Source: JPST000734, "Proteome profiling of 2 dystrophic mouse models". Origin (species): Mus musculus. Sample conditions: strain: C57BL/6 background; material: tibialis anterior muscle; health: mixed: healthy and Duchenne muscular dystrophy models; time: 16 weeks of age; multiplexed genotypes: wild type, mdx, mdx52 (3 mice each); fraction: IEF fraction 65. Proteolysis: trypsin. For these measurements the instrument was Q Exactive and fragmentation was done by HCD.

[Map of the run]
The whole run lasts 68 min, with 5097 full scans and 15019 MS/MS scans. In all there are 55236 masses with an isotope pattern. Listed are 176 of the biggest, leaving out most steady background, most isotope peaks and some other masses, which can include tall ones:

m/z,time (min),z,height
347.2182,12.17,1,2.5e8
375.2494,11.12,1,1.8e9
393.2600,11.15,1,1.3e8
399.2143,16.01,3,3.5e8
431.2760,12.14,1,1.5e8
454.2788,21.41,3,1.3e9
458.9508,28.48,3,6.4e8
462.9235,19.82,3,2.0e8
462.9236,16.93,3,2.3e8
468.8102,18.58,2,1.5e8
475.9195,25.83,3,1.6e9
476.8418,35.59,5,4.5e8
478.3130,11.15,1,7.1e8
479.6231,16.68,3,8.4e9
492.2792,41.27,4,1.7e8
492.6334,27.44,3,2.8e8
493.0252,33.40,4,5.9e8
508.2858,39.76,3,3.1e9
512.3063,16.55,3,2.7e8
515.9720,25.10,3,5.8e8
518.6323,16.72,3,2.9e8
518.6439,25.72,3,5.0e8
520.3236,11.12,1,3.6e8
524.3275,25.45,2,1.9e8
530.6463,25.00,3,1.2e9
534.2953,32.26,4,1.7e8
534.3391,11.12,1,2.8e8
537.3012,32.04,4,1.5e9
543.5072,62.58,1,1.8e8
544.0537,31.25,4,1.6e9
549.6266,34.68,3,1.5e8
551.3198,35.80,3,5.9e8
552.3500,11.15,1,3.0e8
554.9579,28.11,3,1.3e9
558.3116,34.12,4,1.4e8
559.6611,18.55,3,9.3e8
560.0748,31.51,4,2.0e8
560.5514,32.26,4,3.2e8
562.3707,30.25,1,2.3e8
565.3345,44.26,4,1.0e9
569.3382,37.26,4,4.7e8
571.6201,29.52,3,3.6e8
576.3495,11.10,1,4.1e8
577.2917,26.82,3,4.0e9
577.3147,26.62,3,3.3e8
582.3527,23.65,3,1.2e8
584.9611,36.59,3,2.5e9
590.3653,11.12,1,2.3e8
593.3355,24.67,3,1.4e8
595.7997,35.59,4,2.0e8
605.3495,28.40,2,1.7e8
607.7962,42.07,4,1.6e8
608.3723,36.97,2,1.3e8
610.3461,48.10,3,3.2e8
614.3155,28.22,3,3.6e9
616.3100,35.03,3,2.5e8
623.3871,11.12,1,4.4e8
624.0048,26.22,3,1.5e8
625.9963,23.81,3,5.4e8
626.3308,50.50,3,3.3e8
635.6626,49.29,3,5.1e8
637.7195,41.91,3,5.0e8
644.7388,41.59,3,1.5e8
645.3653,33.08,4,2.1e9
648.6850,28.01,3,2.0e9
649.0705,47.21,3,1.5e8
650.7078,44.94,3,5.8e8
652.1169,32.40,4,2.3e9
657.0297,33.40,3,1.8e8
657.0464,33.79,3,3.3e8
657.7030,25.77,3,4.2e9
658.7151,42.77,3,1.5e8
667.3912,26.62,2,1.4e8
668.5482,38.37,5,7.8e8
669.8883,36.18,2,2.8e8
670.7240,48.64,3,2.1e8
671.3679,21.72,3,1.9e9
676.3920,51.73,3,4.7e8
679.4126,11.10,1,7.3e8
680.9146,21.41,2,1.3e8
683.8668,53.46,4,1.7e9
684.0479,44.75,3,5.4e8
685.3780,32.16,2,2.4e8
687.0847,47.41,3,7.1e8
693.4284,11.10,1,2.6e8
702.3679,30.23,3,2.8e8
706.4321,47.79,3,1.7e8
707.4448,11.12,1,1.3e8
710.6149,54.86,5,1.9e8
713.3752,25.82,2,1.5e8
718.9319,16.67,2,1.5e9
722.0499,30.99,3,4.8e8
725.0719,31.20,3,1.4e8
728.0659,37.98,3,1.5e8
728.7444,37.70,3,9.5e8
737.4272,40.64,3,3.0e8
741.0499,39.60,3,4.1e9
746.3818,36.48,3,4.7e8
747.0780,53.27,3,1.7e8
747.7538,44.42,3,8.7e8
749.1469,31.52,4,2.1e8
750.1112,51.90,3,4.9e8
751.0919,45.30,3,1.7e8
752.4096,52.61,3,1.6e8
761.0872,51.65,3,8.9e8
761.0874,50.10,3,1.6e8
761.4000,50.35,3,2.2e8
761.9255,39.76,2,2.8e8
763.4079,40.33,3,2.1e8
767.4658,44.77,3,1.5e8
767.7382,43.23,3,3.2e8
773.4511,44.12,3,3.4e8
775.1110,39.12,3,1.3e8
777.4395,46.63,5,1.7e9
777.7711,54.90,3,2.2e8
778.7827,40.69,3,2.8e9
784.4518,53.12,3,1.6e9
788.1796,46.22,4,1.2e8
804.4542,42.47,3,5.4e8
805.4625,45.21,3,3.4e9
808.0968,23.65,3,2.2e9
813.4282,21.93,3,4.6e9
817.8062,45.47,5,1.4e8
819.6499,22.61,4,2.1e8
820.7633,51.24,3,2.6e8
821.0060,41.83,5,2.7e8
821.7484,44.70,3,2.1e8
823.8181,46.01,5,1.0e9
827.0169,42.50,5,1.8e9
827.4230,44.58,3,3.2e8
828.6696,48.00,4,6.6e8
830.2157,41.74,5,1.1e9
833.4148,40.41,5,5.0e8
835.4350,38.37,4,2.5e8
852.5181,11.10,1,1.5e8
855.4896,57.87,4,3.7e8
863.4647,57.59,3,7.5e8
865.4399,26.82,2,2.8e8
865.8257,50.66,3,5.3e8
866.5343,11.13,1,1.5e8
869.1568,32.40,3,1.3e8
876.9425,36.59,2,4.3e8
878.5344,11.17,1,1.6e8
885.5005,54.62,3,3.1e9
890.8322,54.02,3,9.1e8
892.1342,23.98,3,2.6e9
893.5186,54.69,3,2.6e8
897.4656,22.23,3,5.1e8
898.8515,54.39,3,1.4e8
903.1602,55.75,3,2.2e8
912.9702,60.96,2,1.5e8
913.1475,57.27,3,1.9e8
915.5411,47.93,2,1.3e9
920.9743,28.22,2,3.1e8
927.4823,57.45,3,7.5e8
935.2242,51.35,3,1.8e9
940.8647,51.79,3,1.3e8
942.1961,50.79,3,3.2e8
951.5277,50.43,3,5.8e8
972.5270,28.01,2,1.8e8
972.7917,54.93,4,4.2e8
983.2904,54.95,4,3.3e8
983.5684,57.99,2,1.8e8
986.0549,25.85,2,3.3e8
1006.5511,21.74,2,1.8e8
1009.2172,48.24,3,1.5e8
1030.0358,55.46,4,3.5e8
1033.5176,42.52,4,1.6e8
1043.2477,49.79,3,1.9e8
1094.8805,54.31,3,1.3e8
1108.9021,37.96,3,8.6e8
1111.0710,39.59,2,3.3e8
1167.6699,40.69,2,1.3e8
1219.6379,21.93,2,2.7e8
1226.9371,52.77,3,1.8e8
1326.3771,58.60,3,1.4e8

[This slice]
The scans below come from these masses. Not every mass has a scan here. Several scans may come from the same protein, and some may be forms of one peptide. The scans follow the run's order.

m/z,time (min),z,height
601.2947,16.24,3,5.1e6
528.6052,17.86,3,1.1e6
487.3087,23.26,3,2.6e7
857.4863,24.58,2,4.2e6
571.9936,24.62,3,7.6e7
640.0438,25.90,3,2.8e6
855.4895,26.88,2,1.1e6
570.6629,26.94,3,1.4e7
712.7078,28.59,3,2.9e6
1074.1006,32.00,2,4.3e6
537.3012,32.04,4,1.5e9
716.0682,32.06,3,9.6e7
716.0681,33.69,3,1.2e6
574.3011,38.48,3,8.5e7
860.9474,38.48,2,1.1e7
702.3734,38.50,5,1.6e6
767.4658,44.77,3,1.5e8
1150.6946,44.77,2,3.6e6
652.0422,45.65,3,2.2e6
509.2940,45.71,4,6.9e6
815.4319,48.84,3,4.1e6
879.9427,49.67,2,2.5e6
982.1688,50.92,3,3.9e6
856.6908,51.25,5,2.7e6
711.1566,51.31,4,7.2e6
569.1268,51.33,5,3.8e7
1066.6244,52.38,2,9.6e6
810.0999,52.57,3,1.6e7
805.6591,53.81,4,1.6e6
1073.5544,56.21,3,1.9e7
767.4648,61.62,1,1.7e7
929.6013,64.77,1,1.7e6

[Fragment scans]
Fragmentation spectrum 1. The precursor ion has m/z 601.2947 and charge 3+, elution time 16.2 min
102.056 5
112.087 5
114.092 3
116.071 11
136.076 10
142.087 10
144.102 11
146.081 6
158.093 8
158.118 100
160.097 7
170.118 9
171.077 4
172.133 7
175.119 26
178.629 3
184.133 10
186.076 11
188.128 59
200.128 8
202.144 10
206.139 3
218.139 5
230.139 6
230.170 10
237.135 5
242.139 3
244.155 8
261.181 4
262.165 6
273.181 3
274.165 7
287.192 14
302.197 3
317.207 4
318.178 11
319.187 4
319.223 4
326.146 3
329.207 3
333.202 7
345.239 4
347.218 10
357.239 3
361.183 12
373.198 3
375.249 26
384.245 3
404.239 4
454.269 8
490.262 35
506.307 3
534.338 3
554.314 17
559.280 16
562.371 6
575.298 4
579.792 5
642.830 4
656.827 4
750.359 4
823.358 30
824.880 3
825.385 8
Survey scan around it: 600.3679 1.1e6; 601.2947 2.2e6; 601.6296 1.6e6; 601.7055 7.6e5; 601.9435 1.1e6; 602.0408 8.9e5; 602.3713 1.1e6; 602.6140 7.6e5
Sequence: [TMT6plex]-GPP[Oxidation]GPRGDP[Oxidation]GYEGER
P(correct): 0.70
Source protein: Collagen alpha-1(VI) chain (Col6a1, Q04857), if the peptide is right
Peak annotations:
102.056 Imm-E
112.087 Imm-R-NH3
136.076 Imm-Y
158.093 y1-NH3
175.119 y1
230.170 intact tag
287.192 b1
361.183 y3
384.245 b2
404.239 b6 2+
490.262 b8 2+
554.314 b4
575.298 b10 2+
656.827 b11 2+
823.358 y7

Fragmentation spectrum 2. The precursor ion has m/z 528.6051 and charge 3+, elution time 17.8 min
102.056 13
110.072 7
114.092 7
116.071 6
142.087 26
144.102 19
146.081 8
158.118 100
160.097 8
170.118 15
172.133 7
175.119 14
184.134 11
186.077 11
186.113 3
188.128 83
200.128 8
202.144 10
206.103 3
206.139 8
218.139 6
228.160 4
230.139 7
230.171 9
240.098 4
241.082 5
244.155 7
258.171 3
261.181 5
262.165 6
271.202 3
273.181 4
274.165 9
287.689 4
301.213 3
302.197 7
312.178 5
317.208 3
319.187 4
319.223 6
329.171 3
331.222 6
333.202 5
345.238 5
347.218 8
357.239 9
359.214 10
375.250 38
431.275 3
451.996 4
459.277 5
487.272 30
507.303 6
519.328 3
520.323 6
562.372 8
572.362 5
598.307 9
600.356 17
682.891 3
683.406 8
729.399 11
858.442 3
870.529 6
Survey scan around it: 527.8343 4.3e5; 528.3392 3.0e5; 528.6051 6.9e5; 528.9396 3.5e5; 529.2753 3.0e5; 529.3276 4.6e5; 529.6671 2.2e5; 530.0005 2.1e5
Sequence: [TMT6plex]-EQLEEQASQHR
P(correct): 0.99
Source protein: CAP-Gly domain-containing linker protein 2 (Clip2, Q9Z0H8)
Peak annotations:
102.056 Imm-E
110.072 Imm-H
175.119 y1
230.171 intact tag
312.178 y2
331.222 a1
359.214 b1
459.277 a2
487.272 b2
572.362 a3
598.307 y5
600.356 b3
729.399 b4
858.442 b5

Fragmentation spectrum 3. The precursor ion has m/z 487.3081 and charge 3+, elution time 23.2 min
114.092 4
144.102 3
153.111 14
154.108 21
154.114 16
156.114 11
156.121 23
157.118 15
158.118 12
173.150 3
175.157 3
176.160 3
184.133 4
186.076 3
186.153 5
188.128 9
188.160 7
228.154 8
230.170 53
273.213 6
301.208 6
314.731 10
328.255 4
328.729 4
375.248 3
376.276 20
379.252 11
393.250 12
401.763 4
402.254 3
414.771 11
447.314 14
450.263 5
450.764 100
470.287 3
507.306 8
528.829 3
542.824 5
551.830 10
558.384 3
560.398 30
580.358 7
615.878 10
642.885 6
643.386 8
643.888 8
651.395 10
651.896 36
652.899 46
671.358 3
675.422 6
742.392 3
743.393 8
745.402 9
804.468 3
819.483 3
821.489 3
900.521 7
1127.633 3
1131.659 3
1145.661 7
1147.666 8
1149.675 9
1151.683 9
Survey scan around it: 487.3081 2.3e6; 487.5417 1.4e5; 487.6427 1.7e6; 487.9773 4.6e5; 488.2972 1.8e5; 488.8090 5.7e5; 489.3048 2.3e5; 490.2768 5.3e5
Sequence: [TMT6plex]-TK[TMT6plex]D[Dehydrated]DLAK[TMT6plex]
P(correct): 0.75
Other candidates: [TMT6plex]-T[Dehydrated]K[TMT6plex]DDLAK[TMT6plex] - 0.10
The site of the modification is ambiguous.
Source protein: Myosin-2 (Myh2, G3UW82)
Peak annotations, assuming the first:
230.170 intact tag
376.276 y1
393.250 b3 2+
447.314 y2
450.764 b4 2+
507.306 b5 2+
542.824 b6 2+
560.398 y3
675.422 y4
900.521 b4

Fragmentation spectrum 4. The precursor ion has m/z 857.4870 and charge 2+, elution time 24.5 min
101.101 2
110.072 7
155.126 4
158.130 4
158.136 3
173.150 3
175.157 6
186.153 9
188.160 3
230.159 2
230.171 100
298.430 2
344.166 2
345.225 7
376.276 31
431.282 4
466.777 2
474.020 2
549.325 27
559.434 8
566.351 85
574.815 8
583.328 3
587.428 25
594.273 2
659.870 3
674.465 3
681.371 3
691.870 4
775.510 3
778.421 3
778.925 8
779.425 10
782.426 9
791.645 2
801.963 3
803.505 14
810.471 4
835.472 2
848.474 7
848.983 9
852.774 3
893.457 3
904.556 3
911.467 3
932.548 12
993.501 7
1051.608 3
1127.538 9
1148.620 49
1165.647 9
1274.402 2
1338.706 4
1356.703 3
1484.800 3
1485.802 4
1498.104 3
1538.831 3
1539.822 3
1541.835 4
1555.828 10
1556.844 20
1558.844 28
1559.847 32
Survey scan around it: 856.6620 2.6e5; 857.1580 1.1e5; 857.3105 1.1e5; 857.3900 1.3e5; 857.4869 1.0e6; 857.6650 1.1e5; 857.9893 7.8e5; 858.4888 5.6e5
Sequence: [TMT6plex]-K[TMT6plex]SEETDW[Trp->Kynurenin]K[TMT6plex]
P(correct): 0.90
Source protein: Titin (Ttn, A2ASS6)
Peak annotations:
230.171 intact tag
376.276 y1
466.777 b4 2+
549.325 y2-NH3
559.434 a1
566.351 y2
574.815 b6 2+
587.428 b1
674.465 b2
681.371 y3
775.510 a3
782.426 y4
803.505 b3
848.474 precursor-H2O 2+
848.983 precursor-H2O 2+ isotope
893.457 y5-H2O
904.556 a4
911.467 y5
932.548 b4
1127.538 y7
1148.620 b6
1338.706 b7

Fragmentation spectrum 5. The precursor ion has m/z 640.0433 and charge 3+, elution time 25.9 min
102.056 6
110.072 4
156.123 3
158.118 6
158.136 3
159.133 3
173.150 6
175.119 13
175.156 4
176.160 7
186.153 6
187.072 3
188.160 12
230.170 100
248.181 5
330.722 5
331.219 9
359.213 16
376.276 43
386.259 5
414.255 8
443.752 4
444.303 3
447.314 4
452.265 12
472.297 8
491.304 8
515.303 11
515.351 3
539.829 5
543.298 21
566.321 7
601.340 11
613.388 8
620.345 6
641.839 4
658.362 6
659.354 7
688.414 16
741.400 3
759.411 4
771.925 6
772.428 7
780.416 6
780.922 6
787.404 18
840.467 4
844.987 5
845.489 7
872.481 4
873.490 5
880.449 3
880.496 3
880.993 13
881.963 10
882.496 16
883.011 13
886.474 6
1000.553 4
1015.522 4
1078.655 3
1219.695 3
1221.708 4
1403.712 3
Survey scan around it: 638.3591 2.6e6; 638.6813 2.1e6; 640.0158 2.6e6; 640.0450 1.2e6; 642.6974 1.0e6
Sequence: [TMT6plex]-PSEPTVTK[TMT6plex]EDK[TMT6plex]
P(correct): 0.99
Source protein: Titin (Ttn, A2ASS6)
Peak annotations:
102.056 Imm-E
230.170 intact tag
376.276 y1
386.259 a2
414.255 b2
491.304 y2
515.303 a3
539.829 y5 2+
543.298 b3
620.345 y3
688.414 y8 2+
741.400 b5
771.925 b10 2+
772.428 b10 2+ isotope
840.467 b6
1078.655 y5

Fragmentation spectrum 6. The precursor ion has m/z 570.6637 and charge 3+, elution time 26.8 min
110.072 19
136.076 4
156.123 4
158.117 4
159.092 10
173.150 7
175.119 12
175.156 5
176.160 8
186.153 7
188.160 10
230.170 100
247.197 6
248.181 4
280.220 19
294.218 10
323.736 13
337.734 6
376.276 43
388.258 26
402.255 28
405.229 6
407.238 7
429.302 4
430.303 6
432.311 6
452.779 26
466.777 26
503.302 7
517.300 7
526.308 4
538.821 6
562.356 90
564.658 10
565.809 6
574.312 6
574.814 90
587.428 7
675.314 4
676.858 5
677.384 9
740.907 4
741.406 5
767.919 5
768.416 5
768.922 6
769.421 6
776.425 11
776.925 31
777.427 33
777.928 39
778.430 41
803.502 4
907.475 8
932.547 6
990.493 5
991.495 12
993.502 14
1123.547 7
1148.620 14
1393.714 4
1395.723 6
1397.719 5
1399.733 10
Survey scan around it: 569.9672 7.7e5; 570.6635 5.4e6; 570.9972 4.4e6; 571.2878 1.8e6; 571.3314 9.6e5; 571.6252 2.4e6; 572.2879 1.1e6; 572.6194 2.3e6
Against scan 4, the neutral mass is about 3.99 Da lighter. Shared peaks include scan 4's b1, b3, b4, b4 2+, b6, b6 2+ and y1. Shifted by that mass: scan 4's y2 to 562.356, y3 to 677.384, y4 to 778.430, y5 to 907.475, y7 to 1123.547.
Sequence: [TMT6plex]-K[TMT6plex]SEETDWK[TMT6plex]
P(correct): 0.99
Source protein: Titin (Ttn, A2ASS6)
Peak annotations:
159.092 Imm-W
230.170 intact tag
294.218 b1 2+
337.734 b2 2+
376.276 y1
402.255 b3 2+
466.777 b4 2+
517.300 b5 2+
562.356 y2
564.658 precursor-H2O 3+
565.809 b6-H2O 2+
574.814 b6 2+
587.428 b1
677.384 y3
778.430 y4
803.502 b3
907.475 y5
932.547 b4
1123.547 y7
1148.620 b6

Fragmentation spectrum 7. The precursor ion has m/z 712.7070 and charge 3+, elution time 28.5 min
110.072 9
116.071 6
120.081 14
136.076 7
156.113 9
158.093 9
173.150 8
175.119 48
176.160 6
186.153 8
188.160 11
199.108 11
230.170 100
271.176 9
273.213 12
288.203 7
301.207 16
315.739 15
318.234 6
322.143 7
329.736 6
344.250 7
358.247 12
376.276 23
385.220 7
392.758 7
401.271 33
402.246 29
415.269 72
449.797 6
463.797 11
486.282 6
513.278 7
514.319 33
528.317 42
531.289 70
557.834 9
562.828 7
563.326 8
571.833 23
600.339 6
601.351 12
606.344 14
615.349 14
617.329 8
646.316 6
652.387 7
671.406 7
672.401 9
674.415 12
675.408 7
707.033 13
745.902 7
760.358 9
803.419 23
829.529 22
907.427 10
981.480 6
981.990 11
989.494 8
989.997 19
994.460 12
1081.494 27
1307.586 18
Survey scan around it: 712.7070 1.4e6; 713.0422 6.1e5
Sequence: [TMT6plex]-AK[TMT6plex]GNPESSFNDENLR
P(correct): 0.99
Source protein: Cytochrome P450 (Cyp2d22, Q9JKY7)
Peak annotations:
120.081 Imm-F
158.093 y1-NH3
175.119 y1
230.170 intact tag
271.176 y2-NH3
273.213 a1
288.203 y2
301.207 b1
329.736 b2 2+
358.247 b3 2+
385.220 y3-NH3
402.246 y3
415.269 b4 2+
463.797 b5 2+
513.278 y4-H2O
528.317 b6 2+
531.289 y4
562.828 b7-H2O 2+
563.326 b7-H2O 2+ isotope
571.833 b7 2+
606.344 b8-H2O 2+
615.349 b8 2+
646.316 y5
707.033 precursor-NH3 3+
745.902 b10 2+
760.358 y6
803.419 b11 2+
829.529 b4
907.427 y7
994.460 y8
1081.494 y9
1307.586 y11

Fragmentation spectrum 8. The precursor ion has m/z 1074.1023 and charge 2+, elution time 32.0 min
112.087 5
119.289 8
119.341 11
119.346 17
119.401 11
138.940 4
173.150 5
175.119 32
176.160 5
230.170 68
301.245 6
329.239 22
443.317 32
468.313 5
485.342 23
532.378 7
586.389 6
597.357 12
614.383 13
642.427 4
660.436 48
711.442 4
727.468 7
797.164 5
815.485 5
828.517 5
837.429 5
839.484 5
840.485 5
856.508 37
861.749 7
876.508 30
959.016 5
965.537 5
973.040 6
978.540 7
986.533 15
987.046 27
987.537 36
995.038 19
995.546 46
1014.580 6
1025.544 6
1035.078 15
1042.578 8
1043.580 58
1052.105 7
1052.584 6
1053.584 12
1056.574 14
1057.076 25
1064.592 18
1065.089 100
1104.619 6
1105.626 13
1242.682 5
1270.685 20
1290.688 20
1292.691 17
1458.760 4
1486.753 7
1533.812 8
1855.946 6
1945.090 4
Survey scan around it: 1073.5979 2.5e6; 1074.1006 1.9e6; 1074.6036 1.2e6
Sequence: [TMT6plex]-VRELEGEVESEQK[TMT6plex]R at M+1
P(correct): 0.99
Source protein: Myosin-2 (Myh2, G3UW82)
Peak annotations:
112.087 Imm-R-NH3
175.119 y1
230.170 intact tag
301.245 a1
329.239 b1
468.313 b2-NH3
485.342 b2
532.378 y2
586.389 a3
597.357 b3-NH3
614.383 b3
642.427 y3-H2O
660.436 y3
727.468 b4
828.517 a5
839.484 b5-NH3
840.485 b5-NH3 isotope
856.508 b5
876.508 y5
987.537 y6-H2O
1014.580 a7
1025.544 b7-NH3
1042.578 b7
1043.580 b7 isotope
1064.592 precursor-H2O 2+
1065.089 precursor-NH3 2+
1104.619 y7
1105.626 y7 isotope
1270.685 b9
1290.688 y9
1458.760 a11
1486.753 b11

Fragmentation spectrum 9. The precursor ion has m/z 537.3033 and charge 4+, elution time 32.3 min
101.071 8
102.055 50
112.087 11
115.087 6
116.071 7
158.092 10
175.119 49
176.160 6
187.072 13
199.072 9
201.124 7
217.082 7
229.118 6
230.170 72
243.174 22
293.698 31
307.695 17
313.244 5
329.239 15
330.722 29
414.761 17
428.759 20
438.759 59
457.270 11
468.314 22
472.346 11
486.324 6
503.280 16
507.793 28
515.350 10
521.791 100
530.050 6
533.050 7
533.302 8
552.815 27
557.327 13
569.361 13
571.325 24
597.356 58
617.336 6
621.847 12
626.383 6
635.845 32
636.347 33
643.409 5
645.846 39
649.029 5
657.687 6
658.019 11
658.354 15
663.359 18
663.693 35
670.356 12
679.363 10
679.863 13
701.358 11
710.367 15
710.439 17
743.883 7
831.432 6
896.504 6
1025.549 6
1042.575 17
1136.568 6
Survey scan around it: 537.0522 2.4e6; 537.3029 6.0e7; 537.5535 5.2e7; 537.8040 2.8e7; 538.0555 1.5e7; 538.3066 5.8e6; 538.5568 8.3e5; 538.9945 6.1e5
Sequence: [TMT6plex]-VRELEGEVESEQK[TMT6plex]R
P(correct): 0.99
Source protein: Myosin-2 (Myh2, G3UW82)
Peak annotations:
101.071 Imm-Q
102.055 Imm-E
112.087 Imm-R-NH3
158.092 y1-NH3
175.119 y1
187.072 internal EG
199.072 internal ES-H2O
201.124 internal EV-CO
217.082 internal ES
229.118 internal EV
230.170 intact tag
243.174 b2 2+
307.695 b3 2+
329.239 b1
330.722 y3 2+
428.759 b5 2+
438.759 y5 2+
457.270 b6 2+
468.314 b2-NH3
486.324 internal QK[TMT6plex]
503.280 y6 2+
515.350 y2-NH3
521.791 b7 2+
533.050 precursor-NH3 4+
533.302 precursor-NH3 4+ isotope
552.815 y7 2+
571.325 b8 2+
597.356 b3-NH3
617.336 y8 2+
635.845 b9 2+
636.347 b9 2+ isotope
643.409 y3-NH3
645.846 y9 2+
670.356 b10-H2O 2+
679.363 b10 2+
679.863 b10 2+ isotope
701.358 y10-H2O 2+
710.367 y10 2+
710.439 b4-NH3
743.883 b11 2+
831.432 y12 2+
896.504 b6-NH3
1025.549 b7-NH3
1042.575 b7

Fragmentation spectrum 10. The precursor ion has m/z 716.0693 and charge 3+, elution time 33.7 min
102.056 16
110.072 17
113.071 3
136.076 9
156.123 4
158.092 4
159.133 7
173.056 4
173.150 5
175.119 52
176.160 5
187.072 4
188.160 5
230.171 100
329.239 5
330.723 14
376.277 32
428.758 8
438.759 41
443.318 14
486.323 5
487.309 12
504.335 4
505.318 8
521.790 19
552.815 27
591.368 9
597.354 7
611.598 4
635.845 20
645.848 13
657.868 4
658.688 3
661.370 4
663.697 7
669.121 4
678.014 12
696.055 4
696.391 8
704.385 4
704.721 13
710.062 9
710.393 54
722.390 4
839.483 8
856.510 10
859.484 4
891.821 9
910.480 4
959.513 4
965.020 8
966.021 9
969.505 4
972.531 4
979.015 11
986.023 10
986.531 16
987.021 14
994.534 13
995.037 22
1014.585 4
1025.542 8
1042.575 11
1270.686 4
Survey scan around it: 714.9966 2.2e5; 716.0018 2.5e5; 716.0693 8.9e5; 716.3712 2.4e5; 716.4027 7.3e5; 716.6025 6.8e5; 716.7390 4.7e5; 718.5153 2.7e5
Same neutral mass as scan 9, in a different charge state. The peaks in common include that scan's b7, b7 2+, b9 2+, y1, y3 2+, y5 2+, y7 2+ and y9 2+.
Sequence: [TMT6plex]-VRELEGEVESEQK[TMT6plex]R
P(correct): 0.90
Source protein: Myosin-2 (Myh2, G3UW82)
Peak annotations:
102.056 Imm-E
158.092 y1-NH3
175.119 y1
187.072 internal EG
230.171 intact tag
329.239 b1
330.723 y3 2+
428.758 b5 2+
438.759 y5 2+
486.323 internal QK[TMT6plex]
521.790 b7 2+
552.815 y7 2+
597.354 b3-NH3
635.845 b9 2+
645.848 y9 2+
710.062 precursor-H2O 3+
710.393 precursor-NH3 3+
839.483 b5-NH3
856.510 b5
859.484 y5-NH3
1014.585 a7
1025.542 b7-NH3
1042.575 b7
1270.686 b9

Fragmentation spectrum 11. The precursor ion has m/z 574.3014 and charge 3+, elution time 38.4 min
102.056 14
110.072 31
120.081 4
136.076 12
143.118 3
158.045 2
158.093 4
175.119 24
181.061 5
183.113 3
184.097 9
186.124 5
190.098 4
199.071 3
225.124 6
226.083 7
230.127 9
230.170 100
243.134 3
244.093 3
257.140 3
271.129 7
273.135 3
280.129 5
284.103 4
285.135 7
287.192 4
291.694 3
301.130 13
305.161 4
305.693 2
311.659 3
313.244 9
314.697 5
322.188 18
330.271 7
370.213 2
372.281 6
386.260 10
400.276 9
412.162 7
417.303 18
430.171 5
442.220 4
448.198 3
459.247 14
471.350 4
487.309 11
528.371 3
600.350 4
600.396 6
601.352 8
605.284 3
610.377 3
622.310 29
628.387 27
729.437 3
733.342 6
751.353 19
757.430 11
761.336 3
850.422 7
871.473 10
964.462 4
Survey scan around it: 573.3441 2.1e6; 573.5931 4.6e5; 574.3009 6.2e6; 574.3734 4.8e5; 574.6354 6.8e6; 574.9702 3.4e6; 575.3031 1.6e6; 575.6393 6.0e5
Sequence: [TMT6plex]-GLK[Succinyl]ENVEYHFR
P(correct): 0.90
Source protein: Titin (Ttn, A2ASS6)
Peak annotations:
102.056 Imm-E
110.072 Imm-H
120.081 Imm-F
136.076 Imm-Y
158.093 y1-NH3
175.119 y1
226.083 internal EN-H2O
230.127 y3 2+
230.170 intact tag
244.093 internal EN
257.140 internal HF-CO
273.135 internal YH-CO
285.135 internal HF
287.192 b1
301.130 internal YH
305.161 y2-NH3
305.693 b3-H2O 2+
311.659 y4 2+
314.697 b3 2+
322.188 y2
370.213 b4-H2O 2+
372.281 a2
400.276 b2
412.162 internal EYH-H2O
430.171 internal EYH
442.220 y3-NH3
448.198 internal YHF
459.247 y3
600.396 a3
605.284 y4-NH3
610.377 b3-H2O
622.310 y4
628.387 b3
729.437 a4
733.342 y5-H2O
751.353 y5
757.430 b4
850.422 y6
871.473 b5
964.462 y7

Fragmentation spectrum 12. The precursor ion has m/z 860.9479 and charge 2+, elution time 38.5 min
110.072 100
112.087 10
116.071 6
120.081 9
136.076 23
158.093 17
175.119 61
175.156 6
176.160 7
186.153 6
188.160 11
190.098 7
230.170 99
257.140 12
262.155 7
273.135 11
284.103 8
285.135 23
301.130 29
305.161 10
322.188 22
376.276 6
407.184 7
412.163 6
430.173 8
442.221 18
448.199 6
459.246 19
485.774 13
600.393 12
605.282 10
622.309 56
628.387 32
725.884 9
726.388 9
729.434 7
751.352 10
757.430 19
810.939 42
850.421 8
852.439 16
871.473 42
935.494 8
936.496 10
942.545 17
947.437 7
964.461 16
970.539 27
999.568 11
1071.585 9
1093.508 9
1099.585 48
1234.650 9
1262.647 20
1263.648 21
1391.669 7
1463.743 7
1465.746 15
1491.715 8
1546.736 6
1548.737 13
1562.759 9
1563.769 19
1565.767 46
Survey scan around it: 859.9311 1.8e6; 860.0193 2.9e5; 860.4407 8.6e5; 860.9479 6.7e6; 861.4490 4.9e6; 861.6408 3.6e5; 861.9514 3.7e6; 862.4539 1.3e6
The same neutral mass as scan 11, at another charge and at about the same time. Recurring here: scan 11's b5, y1, y2, y3, y4, y5, y6 and y7.
Sequence: [TMT6plex]-GLK[Succinyl]ENVEYHFR
P(correct): 0.90
Source protein: Titin (Ttn, A2ASS6)
Peak annotations:
110.072 Imm-H
112.087 Imm-R-NH3
120.081 Imm-F
136.076 Imm-Y
158.093 y1-NH3
175.119 y1
230.170 intact tag
257.140 internal HF-CO
273.135 internal YH-CO
285.135 internal HF
301.130 internal YH
305.161 y2-NH3
322.188 y2
412.163 internal EYH-H2O
430.173 internal EYH
442.221 y3-NH3
448.199 internal YHF
459.246 y3
485.774 b6 2+
600.393 a3
605.282 y4-NH3
622.309 y4
628.387 b3
729.434 a4
751.352 y5
757.430 b4
850.421 y6
852.439 precursor-NH3 2+
871.473 b5
942.545 a6
947.437 y7-NH3
964.461 y7
970.539 b6
1071.585 a7
1093.508 y8
1099.585 b7
1234.650 a8
1262.647 b8
1263.648 b8 isotope

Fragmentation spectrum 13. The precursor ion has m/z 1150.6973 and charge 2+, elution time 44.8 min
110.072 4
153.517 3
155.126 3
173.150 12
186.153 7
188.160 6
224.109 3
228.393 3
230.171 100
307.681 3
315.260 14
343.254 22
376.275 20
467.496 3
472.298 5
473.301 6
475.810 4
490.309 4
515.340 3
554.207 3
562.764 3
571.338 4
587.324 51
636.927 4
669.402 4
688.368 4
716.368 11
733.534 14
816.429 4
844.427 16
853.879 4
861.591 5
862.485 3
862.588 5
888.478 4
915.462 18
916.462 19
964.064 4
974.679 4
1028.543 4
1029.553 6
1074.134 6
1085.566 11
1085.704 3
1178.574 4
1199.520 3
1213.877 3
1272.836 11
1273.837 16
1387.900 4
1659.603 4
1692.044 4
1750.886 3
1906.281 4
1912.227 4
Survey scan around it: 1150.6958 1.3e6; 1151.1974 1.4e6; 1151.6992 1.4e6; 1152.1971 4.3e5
Sequence: [TMT6plex]-IEDEQAIGIQLQK[TMT6plex]K[TMT6plex]
P(correct): 0.99
Source protein: Myosin-2 (Myh2, G3UW82)
Peak annotations:
230.171 intact tag
315.260 a1
343.254 b1
376.275 y1
472.298 b2
587.324 b3
636.927 y7 2+
688.368 a4
716.368 b4
733.534 y2
816.429 a5
844.427 b5
861.591 y3
862.588 y3 isotope
915.462 b6
916.462 b6 isotope
974.679 y4
1028.543 b7
1085.566 b8
1085.704 y5-NH3
1272.836 y7
1273.837 y7 isotope

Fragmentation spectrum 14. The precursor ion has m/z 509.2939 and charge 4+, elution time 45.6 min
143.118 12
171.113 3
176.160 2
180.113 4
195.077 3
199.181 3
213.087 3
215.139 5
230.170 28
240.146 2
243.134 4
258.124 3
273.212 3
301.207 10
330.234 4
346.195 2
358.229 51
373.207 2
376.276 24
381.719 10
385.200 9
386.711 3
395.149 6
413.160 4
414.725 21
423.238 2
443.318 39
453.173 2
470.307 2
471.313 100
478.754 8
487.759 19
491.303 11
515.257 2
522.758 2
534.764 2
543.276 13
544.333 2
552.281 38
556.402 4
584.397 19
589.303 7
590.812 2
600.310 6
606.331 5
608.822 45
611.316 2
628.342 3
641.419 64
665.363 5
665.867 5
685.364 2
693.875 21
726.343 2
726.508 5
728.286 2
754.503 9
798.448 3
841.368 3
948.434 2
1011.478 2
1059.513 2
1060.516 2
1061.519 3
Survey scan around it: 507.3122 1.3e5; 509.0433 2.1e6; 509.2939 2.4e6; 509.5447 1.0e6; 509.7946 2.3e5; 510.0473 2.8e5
Sequence: [TMT6plex]-AGLLGLLEEM[Oxidation]RDDK[TMT6plex]
P(correct): 0.90
Source protein: Myosin-1 (Myh1, Q5SX40) (or a close relative)
Peak annotations:
143.118 internal GL-CO
171.113 internal GL
215.139 internal LE-CO
230.170 intact tag
243.134 internal LE
273.212 a1
301.207 b1
330.234 a2
358.229 b2
373.207 y4-NH3 2+
376.276 y1
381.719 y4 2+
443.318 a3
471.313 b3
491.303 y2
556.402 a4
584.397 b4
589.303 y3-NH3
606.331 y3
641.419 b5
726.508 a6
754.503 b6

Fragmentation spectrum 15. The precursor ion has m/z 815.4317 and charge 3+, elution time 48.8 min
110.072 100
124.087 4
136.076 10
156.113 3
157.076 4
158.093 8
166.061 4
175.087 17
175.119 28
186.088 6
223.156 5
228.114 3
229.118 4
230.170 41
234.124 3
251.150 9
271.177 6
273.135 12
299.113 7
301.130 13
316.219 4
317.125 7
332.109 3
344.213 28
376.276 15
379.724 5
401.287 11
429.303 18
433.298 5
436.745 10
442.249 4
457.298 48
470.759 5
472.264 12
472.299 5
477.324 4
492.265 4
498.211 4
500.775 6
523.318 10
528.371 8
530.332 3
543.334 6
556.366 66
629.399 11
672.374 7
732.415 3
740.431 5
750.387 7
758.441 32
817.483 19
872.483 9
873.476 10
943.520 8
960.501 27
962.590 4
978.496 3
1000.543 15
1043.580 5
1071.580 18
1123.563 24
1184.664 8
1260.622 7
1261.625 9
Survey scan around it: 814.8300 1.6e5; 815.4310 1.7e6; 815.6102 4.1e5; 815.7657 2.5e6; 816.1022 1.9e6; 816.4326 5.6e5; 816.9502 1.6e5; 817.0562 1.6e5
Sequence: [TMT6plex]-NLVW[Oxidation]NAGALHYSDEVEIIR
P(correct): 0.75
Source protein: Collagen alpha-1(VI) chain (Col6a1, Q04857), if the peptide is right
Peak annotations:
110.072 Imm-H
136.076 Imm-Y
158.093 y1-NH3
175.119 y1
186.088 internal NA
223.156 internal LH-CO
229.118 internal EV
230.170 intact tag
251.150 internal LH
271.177 y2-NH3
273.135 internal HY-CO
301.130 internal HY
316.219 a1
317.125 internal W[Oxidation]N
332.109 internal SDE
344.213 b1
379.724 y6 2+
401.287 y3
429.303 a2
457.298 b2
528.371 a3
530.332 y4
556.366 b3
629.399 y5
740.431 b4-H2O
758.441 b4
872.483 b5
873.476 y7
943.520 b6
960.501 y8
1000.543 b7
1043.580 a8
1071.580 b8
1123.563 y9
1184.664 b9
1260.622 y10
1261.625 y10 isotope

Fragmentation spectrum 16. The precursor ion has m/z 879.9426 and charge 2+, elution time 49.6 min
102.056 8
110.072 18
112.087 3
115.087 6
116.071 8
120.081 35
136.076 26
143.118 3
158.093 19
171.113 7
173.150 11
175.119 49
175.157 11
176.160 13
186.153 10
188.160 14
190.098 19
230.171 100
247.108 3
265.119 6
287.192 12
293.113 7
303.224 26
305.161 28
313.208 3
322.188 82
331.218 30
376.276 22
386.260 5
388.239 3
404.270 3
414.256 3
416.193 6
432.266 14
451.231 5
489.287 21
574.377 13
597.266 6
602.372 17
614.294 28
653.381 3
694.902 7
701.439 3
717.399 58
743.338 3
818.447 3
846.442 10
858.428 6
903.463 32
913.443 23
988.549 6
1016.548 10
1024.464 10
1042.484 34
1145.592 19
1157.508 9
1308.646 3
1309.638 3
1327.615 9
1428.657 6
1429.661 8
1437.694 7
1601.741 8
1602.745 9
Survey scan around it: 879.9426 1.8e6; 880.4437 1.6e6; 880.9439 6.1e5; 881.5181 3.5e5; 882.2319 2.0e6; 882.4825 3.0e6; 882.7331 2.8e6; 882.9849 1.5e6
Sequence: [TMT6plex]-TTGLDEGLEYEFR
P(correct): 0.99
Source protein: Titin (Ttn, A2ASS6)
Peak annotations:
102.056 Imm-E
112.087 Imm-R-NH3
120.081 Imm-F
136.076 Imm-Y
143.118 internal GL-CO
158.093 y1-NH3
171.113 internal GL
175.119 y1
230.171 intact tag
265.119 internal EY-CO
293.113 internal EY
303.224 a1
305.161 y2-NH3
322.188 y2
331.218 b1
404.270 a2
414.256 b2-H2O
432.266 b2
451.231 y3
489.287 b3
574.377 a4
597.266 y4-NH3
602.372 b4
614.294 y4
717.399 b5
743.338 y5
818.447 a6
846.442 b6
903.463 b7
913.443 y7
988.549 a8
1016.548 b8
1042.484 y8
1145.592 b9
1157.508 y9
1308.646 b10
1309.638 b10 isotope
1327.615 y11
1428.657 y12
1429.661 y12 isotope
1437.694 b11

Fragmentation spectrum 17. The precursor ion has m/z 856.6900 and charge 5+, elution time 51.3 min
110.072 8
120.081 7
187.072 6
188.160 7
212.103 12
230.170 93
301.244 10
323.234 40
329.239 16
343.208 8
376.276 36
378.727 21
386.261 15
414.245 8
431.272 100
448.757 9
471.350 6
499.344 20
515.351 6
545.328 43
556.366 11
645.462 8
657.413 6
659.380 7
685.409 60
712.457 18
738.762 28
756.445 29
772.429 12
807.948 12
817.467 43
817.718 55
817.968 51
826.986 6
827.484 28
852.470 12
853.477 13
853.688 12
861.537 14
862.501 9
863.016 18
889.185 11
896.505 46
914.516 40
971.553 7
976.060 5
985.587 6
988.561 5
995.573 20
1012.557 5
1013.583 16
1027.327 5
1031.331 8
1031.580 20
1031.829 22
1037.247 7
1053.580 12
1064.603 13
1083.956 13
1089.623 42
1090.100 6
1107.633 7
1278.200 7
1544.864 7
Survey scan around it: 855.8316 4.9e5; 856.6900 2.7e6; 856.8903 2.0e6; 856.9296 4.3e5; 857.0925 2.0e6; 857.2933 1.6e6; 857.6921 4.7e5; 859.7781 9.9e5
Sequence: [TMT6plex]-VGLGEAASVPGTVK[TMT6plex]PEDK[TMT6plex]LEAPELDLDSELRK[TMT6plex]
P(correct): 0.99
Source protein: Titin (Ttn, A2ASS6)
Peak annotations:
187.072 internal GE
230.170 intact tag
301.244 a1
323.234 y3 2+
329.239 b1
376.276 y1
386.261 b2
431.272 y5 2+
471.350 a3
499.344 b3
515.351 y2-NH3
545.328 y7 2+
556.366 b4
645.462 y3
657.413 a5
659.380 y9 2+
685.409 b5
712.457 internal PGTVK[TMT6plex]
738.762 y15 3+
756.445 b6
772.429 y11 2+
807.948 y12 2+
827.484 b7
852.470 y18 3+
861.537 y5
863.016 b14 2+
889.185 b20 3+
896.505 b8-H2O
914.516 b8
971.553 y19 3+
976.060 b16 2+
985.587 a9
995.573 b9-H2O
1013.583 b9
1089.623 y23 3+
1107.633 y15 2+
1278.200 y18 2+

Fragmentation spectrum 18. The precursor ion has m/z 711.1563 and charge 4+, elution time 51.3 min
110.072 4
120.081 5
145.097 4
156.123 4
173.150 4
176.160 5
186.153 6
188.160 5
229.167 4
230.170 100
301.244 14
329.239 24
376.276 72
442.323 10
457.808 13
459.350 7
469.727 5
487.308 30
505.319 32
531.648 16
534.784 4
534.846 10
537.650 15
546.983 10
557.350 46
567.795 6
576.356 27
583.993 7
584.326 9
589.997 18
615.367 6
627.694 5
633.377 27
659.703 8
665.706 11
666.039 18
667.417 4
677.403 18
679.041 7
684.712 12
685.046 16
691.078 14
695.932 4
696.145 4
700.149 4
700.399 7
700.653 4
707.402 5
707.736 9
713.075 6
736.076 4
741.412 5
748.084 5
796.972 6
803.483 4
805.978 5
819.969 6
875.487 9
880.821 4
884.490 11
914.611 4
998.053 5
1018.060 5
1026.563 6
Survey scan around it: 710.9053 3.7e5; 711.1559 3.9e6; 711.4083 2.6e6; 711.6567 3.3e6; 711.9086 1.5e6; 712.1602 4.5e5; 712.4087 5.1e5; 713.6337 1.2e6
Sequence: [TMT6plex]-VLDK[TMT6plex]PGPPAGPLEINGLTAEK[TMT6plex], carrying a calcium ion in place of two protons (+37.947 Da) at an undetermined site
P(correct): 0.90
Source protein: Titin (Ttn, A2ASS6)
Peak annotations:
230.170 intact tag
301.244 a1
329.239 b1
376.276 y1
442.323 b2
457.808 b4 2+
487.308 y2-H2O
505.319 y2
534.846 b6 2+
557.350 b3
576.356 y3
667.417 b9 2+
677.403 y4
695.932 b10 2+
875.487 b13-H2O 2+
884.490 b13 2+
914.611 b4
998.053 b15 2+
1018.060 b16-NH3 2+
1026.563 b16 2+

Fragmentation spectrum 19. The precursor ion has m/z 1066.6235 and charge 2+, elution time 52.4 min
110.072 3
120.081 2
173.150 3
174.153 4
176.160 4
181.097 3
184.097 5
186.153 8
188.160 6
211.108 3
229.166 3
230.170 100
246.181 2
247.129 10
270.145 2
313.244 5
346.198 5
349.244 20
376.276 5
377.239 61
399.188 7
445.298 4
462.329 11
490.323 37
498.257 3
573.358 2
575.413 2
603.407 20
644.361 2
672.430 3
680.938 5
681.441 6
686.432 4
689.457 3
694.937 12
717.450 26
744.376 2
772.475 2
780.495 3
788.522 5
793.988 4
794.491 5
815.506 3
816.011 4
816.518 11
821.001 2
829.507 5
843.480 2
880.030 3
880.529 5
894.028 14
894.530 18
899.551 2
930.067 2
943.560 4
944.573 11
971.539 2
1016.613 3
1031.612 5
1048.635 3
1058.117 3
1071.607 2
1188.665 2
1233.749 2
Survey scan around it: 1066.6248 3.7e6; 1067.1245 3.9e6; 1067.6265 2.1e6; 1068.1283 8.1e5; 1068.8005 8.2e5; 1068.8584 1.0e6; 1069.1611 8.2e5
Sequence: [TMT6plex]-FILNVQSK[Succinyl]PTAEVK[TMT6plex]
P(correct): 0.80
Source protein: Titin (Ttn, A2ASS6), if the peptide is right
Peak annotations:
120.081 Imm-F
230.170 intact tag
270.145 internal PTA
349.244 a1
376.276 y1
377.239 b1
399.188 internal PTAE
462.329 a2
490.323 b2
498.257 internal K[Succinyl]PTA
575.413 a3
603.407 b3
689.457 a4
717.450 b4
788.522 a5
816.518 b5
944.573 b6
1031.612 b7
1058.117 precursor-NH3 2+
1188.665 y8

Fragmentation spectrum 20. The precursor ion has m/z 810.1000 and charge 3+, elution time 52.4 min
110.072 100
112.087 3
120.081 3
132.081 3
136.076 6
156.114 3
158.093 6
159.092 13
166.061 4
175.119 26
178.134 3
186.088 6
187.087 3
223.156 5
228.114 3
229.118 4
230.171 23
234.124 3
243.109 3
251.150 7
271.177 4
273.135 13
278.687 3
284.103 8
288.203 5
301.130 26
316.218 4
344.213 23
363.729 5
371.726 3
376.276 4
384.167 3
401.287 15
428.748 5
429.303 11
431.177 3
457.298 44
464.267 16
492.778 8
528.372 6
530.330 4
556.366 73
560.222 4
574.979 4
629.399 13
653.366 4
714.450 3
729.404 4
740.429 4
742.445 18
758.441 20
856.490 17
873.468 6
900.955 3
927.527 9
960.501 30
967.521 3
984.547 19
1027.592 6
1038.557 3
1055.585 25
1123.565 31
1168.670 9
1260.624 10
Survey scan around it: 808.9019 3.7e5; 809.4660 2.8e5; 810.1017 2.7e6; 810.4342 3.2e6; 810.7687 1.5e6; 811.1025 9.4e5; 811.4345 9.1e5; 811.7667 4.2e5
Sequence: [TMT6plex]-NLVWNAGALHYSDEVEIIR
P(correct): 0.99
Source protein: Collagen alpha-1(VI) chain (Col6a1, Q04857)
Peak annotations:
110.072 Imm-H
112.087 Imm-R-NH3
136.076 Imm-Y
158.093 y1-NH3
159.092 Imm-W
175.119 y1
186.088 internal NA
223.156 internal LH-CO
229.118 internal EV
230.171 intact tag
243.109 internal NAG
251.150 internal LH
271.177 y2-NH3
273.135 internal WN-CO
288.203 y2
301.130 internal WN
316.218 a1
344.213 b1
401.287 y3
429.303 a2
431.177 internal SDEV
457.298 b2
528.372 a3
530.330 y4
556.366 b3
629.399 y5
653.366 b10 2+
714.450 a4
740.429 y6-H2O
742.445 b4
758.441 y6
856.490 b5
873.468 y7
927.527 b6
960.501 y8
967.521 b7-NH3
984.547 b7
1027.592 a8
1038.557 b8-NH3
1055.585 b8
1123.565 y9
1168.670 b9
1260.624 y10

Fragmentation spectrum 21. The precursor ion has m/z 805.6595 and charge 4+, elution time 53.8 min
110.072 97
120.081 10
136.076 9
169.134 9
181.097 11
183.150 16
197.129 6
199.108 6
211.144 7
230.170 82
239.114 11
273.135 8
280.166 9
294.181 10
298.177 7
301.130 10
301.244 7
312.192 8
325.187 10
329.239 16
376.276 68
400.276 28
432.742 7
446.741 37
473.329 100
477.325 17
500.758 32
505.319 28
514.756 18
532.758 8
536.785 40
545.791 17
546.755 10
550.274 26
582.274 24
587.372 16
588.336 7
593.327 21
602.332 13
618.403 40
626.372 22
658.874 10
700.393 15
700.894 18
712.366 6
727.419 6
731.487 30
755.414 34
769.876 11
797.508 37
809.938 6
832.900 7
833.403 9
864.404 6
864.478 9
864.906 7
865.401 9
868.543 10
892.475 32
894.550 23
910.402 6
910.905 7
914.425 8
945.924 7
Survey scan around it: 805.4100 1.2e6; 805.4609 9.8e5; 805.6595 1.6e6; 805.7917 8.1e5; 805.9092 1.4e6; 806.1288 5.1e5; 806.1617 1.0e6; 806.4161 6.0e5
Sequence: [TMT6plex]-M[Oxidation]TLWWEAPLN[Deamidated]DGC[Carbamidomethyl]APVTHYIIEK[TMT6plex]
P(correct): 0.45
Source protein: Titin (Ttn, A2ASS6), if the peptide is right
Peak annotations:
110.072 Imm-H
136.076 Imm-Y
230.170 intact tag
280.166 internal PVT-H2O
298.177 internal PVT
376.276 y1
505.319 y2
618.403 y3
731.487 y4
894.550 y5

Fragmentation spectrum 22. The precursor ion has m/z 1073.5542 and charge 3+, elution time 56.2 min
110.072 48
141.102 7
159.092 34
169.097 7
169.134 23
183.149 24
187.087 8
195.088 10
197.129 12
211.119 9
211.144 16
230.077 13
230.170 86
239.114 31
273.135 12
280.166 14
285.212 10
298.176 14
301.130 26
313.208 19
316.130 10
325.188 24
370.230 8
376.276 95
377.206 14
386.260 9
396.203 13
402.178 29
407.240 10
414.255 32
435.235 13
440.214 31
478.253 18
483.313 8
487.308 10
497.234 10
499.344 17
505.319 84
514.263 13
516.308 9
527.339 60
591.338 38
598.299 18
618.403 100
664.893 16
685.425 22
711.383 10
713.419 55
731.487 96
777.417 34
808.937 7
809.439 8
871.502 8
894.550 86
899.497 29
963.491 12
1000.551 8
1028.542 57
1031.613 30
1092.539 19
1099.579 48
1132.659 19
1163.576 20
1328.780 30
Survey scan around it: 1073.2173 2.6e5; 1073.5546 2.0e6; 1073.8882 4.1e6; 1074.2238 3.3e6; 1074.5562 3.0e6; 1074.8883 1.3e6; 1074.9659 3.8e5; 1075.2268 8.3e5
Sequence: [TMT6plex]-M[Oxidation]TLWWEAPLNDGC[Carbamidomethyl]APVTHYIIEK[TMT6plex]
P(correct): 0.99
Source protein: Titin (Ttn, A2ASS6)
Peak annotations:
110.072 Imm-H
141.102 internal AP-CO
159.092 Imm-W
169.097 internal AP
169.134 internal PV-CO
183.149 internal PL-CO
197.129 internal PV
211.119 internal TH-CO
211.144 internal PL
230.077 internal ND
230.170 intact tag
239.114 internal TH
273.135 internal HY-CO
280.166 internal PVT-H2O
298.176 internal PVT
301.130 internal HY
316.130 internal WE
325.188 internal PLN
376.276 y1
377.206 b1
402.178 internal THY
414.255 b2-CH4SO
435.235 internal PVTH
440.214 internal PLND
478.253 b2
487.308 y2-H2O
497.234 internal PLNDG
505.319 y2
516.308 y6 2+
527.339 b3-CH4SO
591.338 b3
598.299 internal PVTHY
618.403 y3
664.893 y9 2+
711.383 internal PVTHYI
713.419 b4-CH4SO
731.487 y4
777.417 b4
808.937 y12 2+
809.439 y12 2+ isotope
894.550 y5
899.497 b5-CH4SO
963.491 b5
1028.542 y16 2+
1031.613 y6
1092.539 b6
1099.579 b7-CH4SO
1132.659 y7
1163.576 b7
1328.780 y9

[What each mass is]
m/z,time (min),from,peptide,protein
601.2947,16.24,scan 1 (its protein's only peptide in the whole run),[TMT6plex]-GPP[Oxidation]GPRGDP[Oxidation]GYEGER (uncertain),"Col6a1, if the peptide is right (rests on one peptide)"
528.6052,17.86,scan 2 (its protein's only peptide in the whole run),[TMT6plex]-EQLEEQASQHR,Clip2 (rests on one peptide)
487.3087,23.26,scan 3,[TMT6plex]-TK[TMT6plex]D[Dehydrated]DLAK[TMT6plex] (site uncertain),Myh2
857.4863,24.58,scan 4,[TMT6plex]-K[TMT6plex]SEETDW[Trp->Kynurenin]K[TMT6plex],Ttn
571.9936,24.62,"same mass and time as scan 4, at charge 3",[TMT6plex]-K[TMT6plex]SEETDW[Trp->Kynurenin]K[TMT6plex],Ttn
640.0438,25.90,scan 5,[TMT6plex]-PSEPTVTK[TMT6plex]EDK[TMT6plex],Ttn
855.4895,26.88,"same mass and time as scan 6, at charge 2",[TMT6plex]-K[TMT6plex]SEETDWK[TMT6plex],Ttn
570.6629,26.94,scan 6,[TMT6plex]-K[TMT6plex]SEETDWK[TMT6plex],Ttn
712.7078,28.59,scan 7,[TMT6plex]-AK[TMT6plex]GNPESSFNDENLR,Cyp2d22
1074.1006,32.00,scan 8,[TMT6plex]-VRELEGEVESEQK[TMT6plex]R at M+1,Myh2
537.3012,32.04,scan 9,[TMT6plex]-VRELEGEVESEQK[TMT6plex]R,Myh2
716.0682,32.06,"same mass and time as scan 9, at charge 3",[TMT6plex]-VRELEGEVESEQK[TMT6plex]R,Myh2
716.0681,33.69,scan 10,[TMT6plex]-VRELEGEVESEQK[TMT6plex]R,Myh2
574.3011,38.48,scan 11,[TMT6plex]-GLK[Succinyl]ENVEYHFR,Ttn
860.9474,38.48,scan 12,[TMT6plex]-GLK[Succinyl]ENVEYHFR,Ttn
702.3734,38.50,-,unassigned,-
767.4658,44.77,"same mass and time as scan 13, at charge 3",[TMT6plex]-IEDEQAIGIQLQK[TMT6plex]K[TMT6plex],Myh2
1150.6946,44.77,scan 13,[TMT6plex]-IEDEQAIGIQLQK[TMT6plex]K[TMT6plex],Myh2
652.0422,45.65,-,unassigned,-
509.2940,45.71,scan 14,[TMT6plex]-AGLLGLLEEM[Oxidation]RDDK[TMT6plex],Myh1 (or a close relative)
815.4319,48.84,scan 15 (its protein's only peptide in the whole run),[TMT6plex]-NLVW[Oxidation]NAGALHYSDEVEIIR (uncertain),"Col6a1, if the peptide is right (rests on one peptide)"
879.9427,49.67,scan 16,[TMT6plex]-TTGLDEGLEYEFR,Ttn
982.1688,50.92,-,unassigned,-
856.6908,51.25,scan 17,[TMT6plex]-VGLGEAASVPGTVK[TMT6plex]PEDK[TMT6plex]LEAPELDLDSELRK[TMT6plex],Ttn
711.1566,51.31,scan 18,[TMT6plex]-VLDK[TMT6plex]PGPPAGPLEINGLTAEK[TMT6plex] with a calcium ion in place of two protons (+37.947 Da); the site is not settled,Ttn
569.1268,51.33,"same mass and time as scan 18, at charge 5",[TMT6plex]-VLDK[TMT6plex]PGPPAGPLEINGLTAEK[TMT6plex] + a calcium ion in place of two protons (+37.947 Da) (site open),Ttn
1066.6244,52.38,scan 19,[TMT6plex]-FILNVQSK[Succinyl]PTAEVK[TMT6plex] (uncertain),"Ttn, if the peptide is right"
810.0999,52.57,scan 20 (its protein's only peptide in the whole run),[TMT6plex]-NLVWNAGALHYSDEVEIIR,Col6a1 (rests on one peptide)
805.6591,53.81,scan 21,[TMT6plex]-M[Oxidation]TLWWEAPLN[Deamidated]DGC[Carbamidomethyl]APVTHYIIEK[TMT6plex] (only a guess),"Ttn, if the peptide is right"
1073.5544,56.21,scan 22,[TMT6plex]-M[Oxidation]TLWWEAPLNDGC[Carbamidomethyl]APVTHYIIEK[TMT6plex],Ttn
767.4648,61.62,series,"likely an ethoxylated polymer, in a series with steps of C2H4O",-
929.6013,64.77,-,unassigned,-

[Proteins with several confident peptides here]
- Scans 3, 8, 9, 10 and 13: 3 peptides of Myosin-2 (Myh2, G3UW82). These scans cover residues 866-872, 1101-1114 and 1826-1839 of its 1942 residues.
- Scans 4, 5, 6, 11, 12, 16, 17, 18 and 22: 7 peptides of Titin (Ttn, A2ASS6). These scans cover residues 25790-25821, 26355-26367, 27668-27688, 27913-27920, 29858-29880, 32080-32090 and 32997-33007 of its 35213 residues. Scans 19 and 21 may belong here too.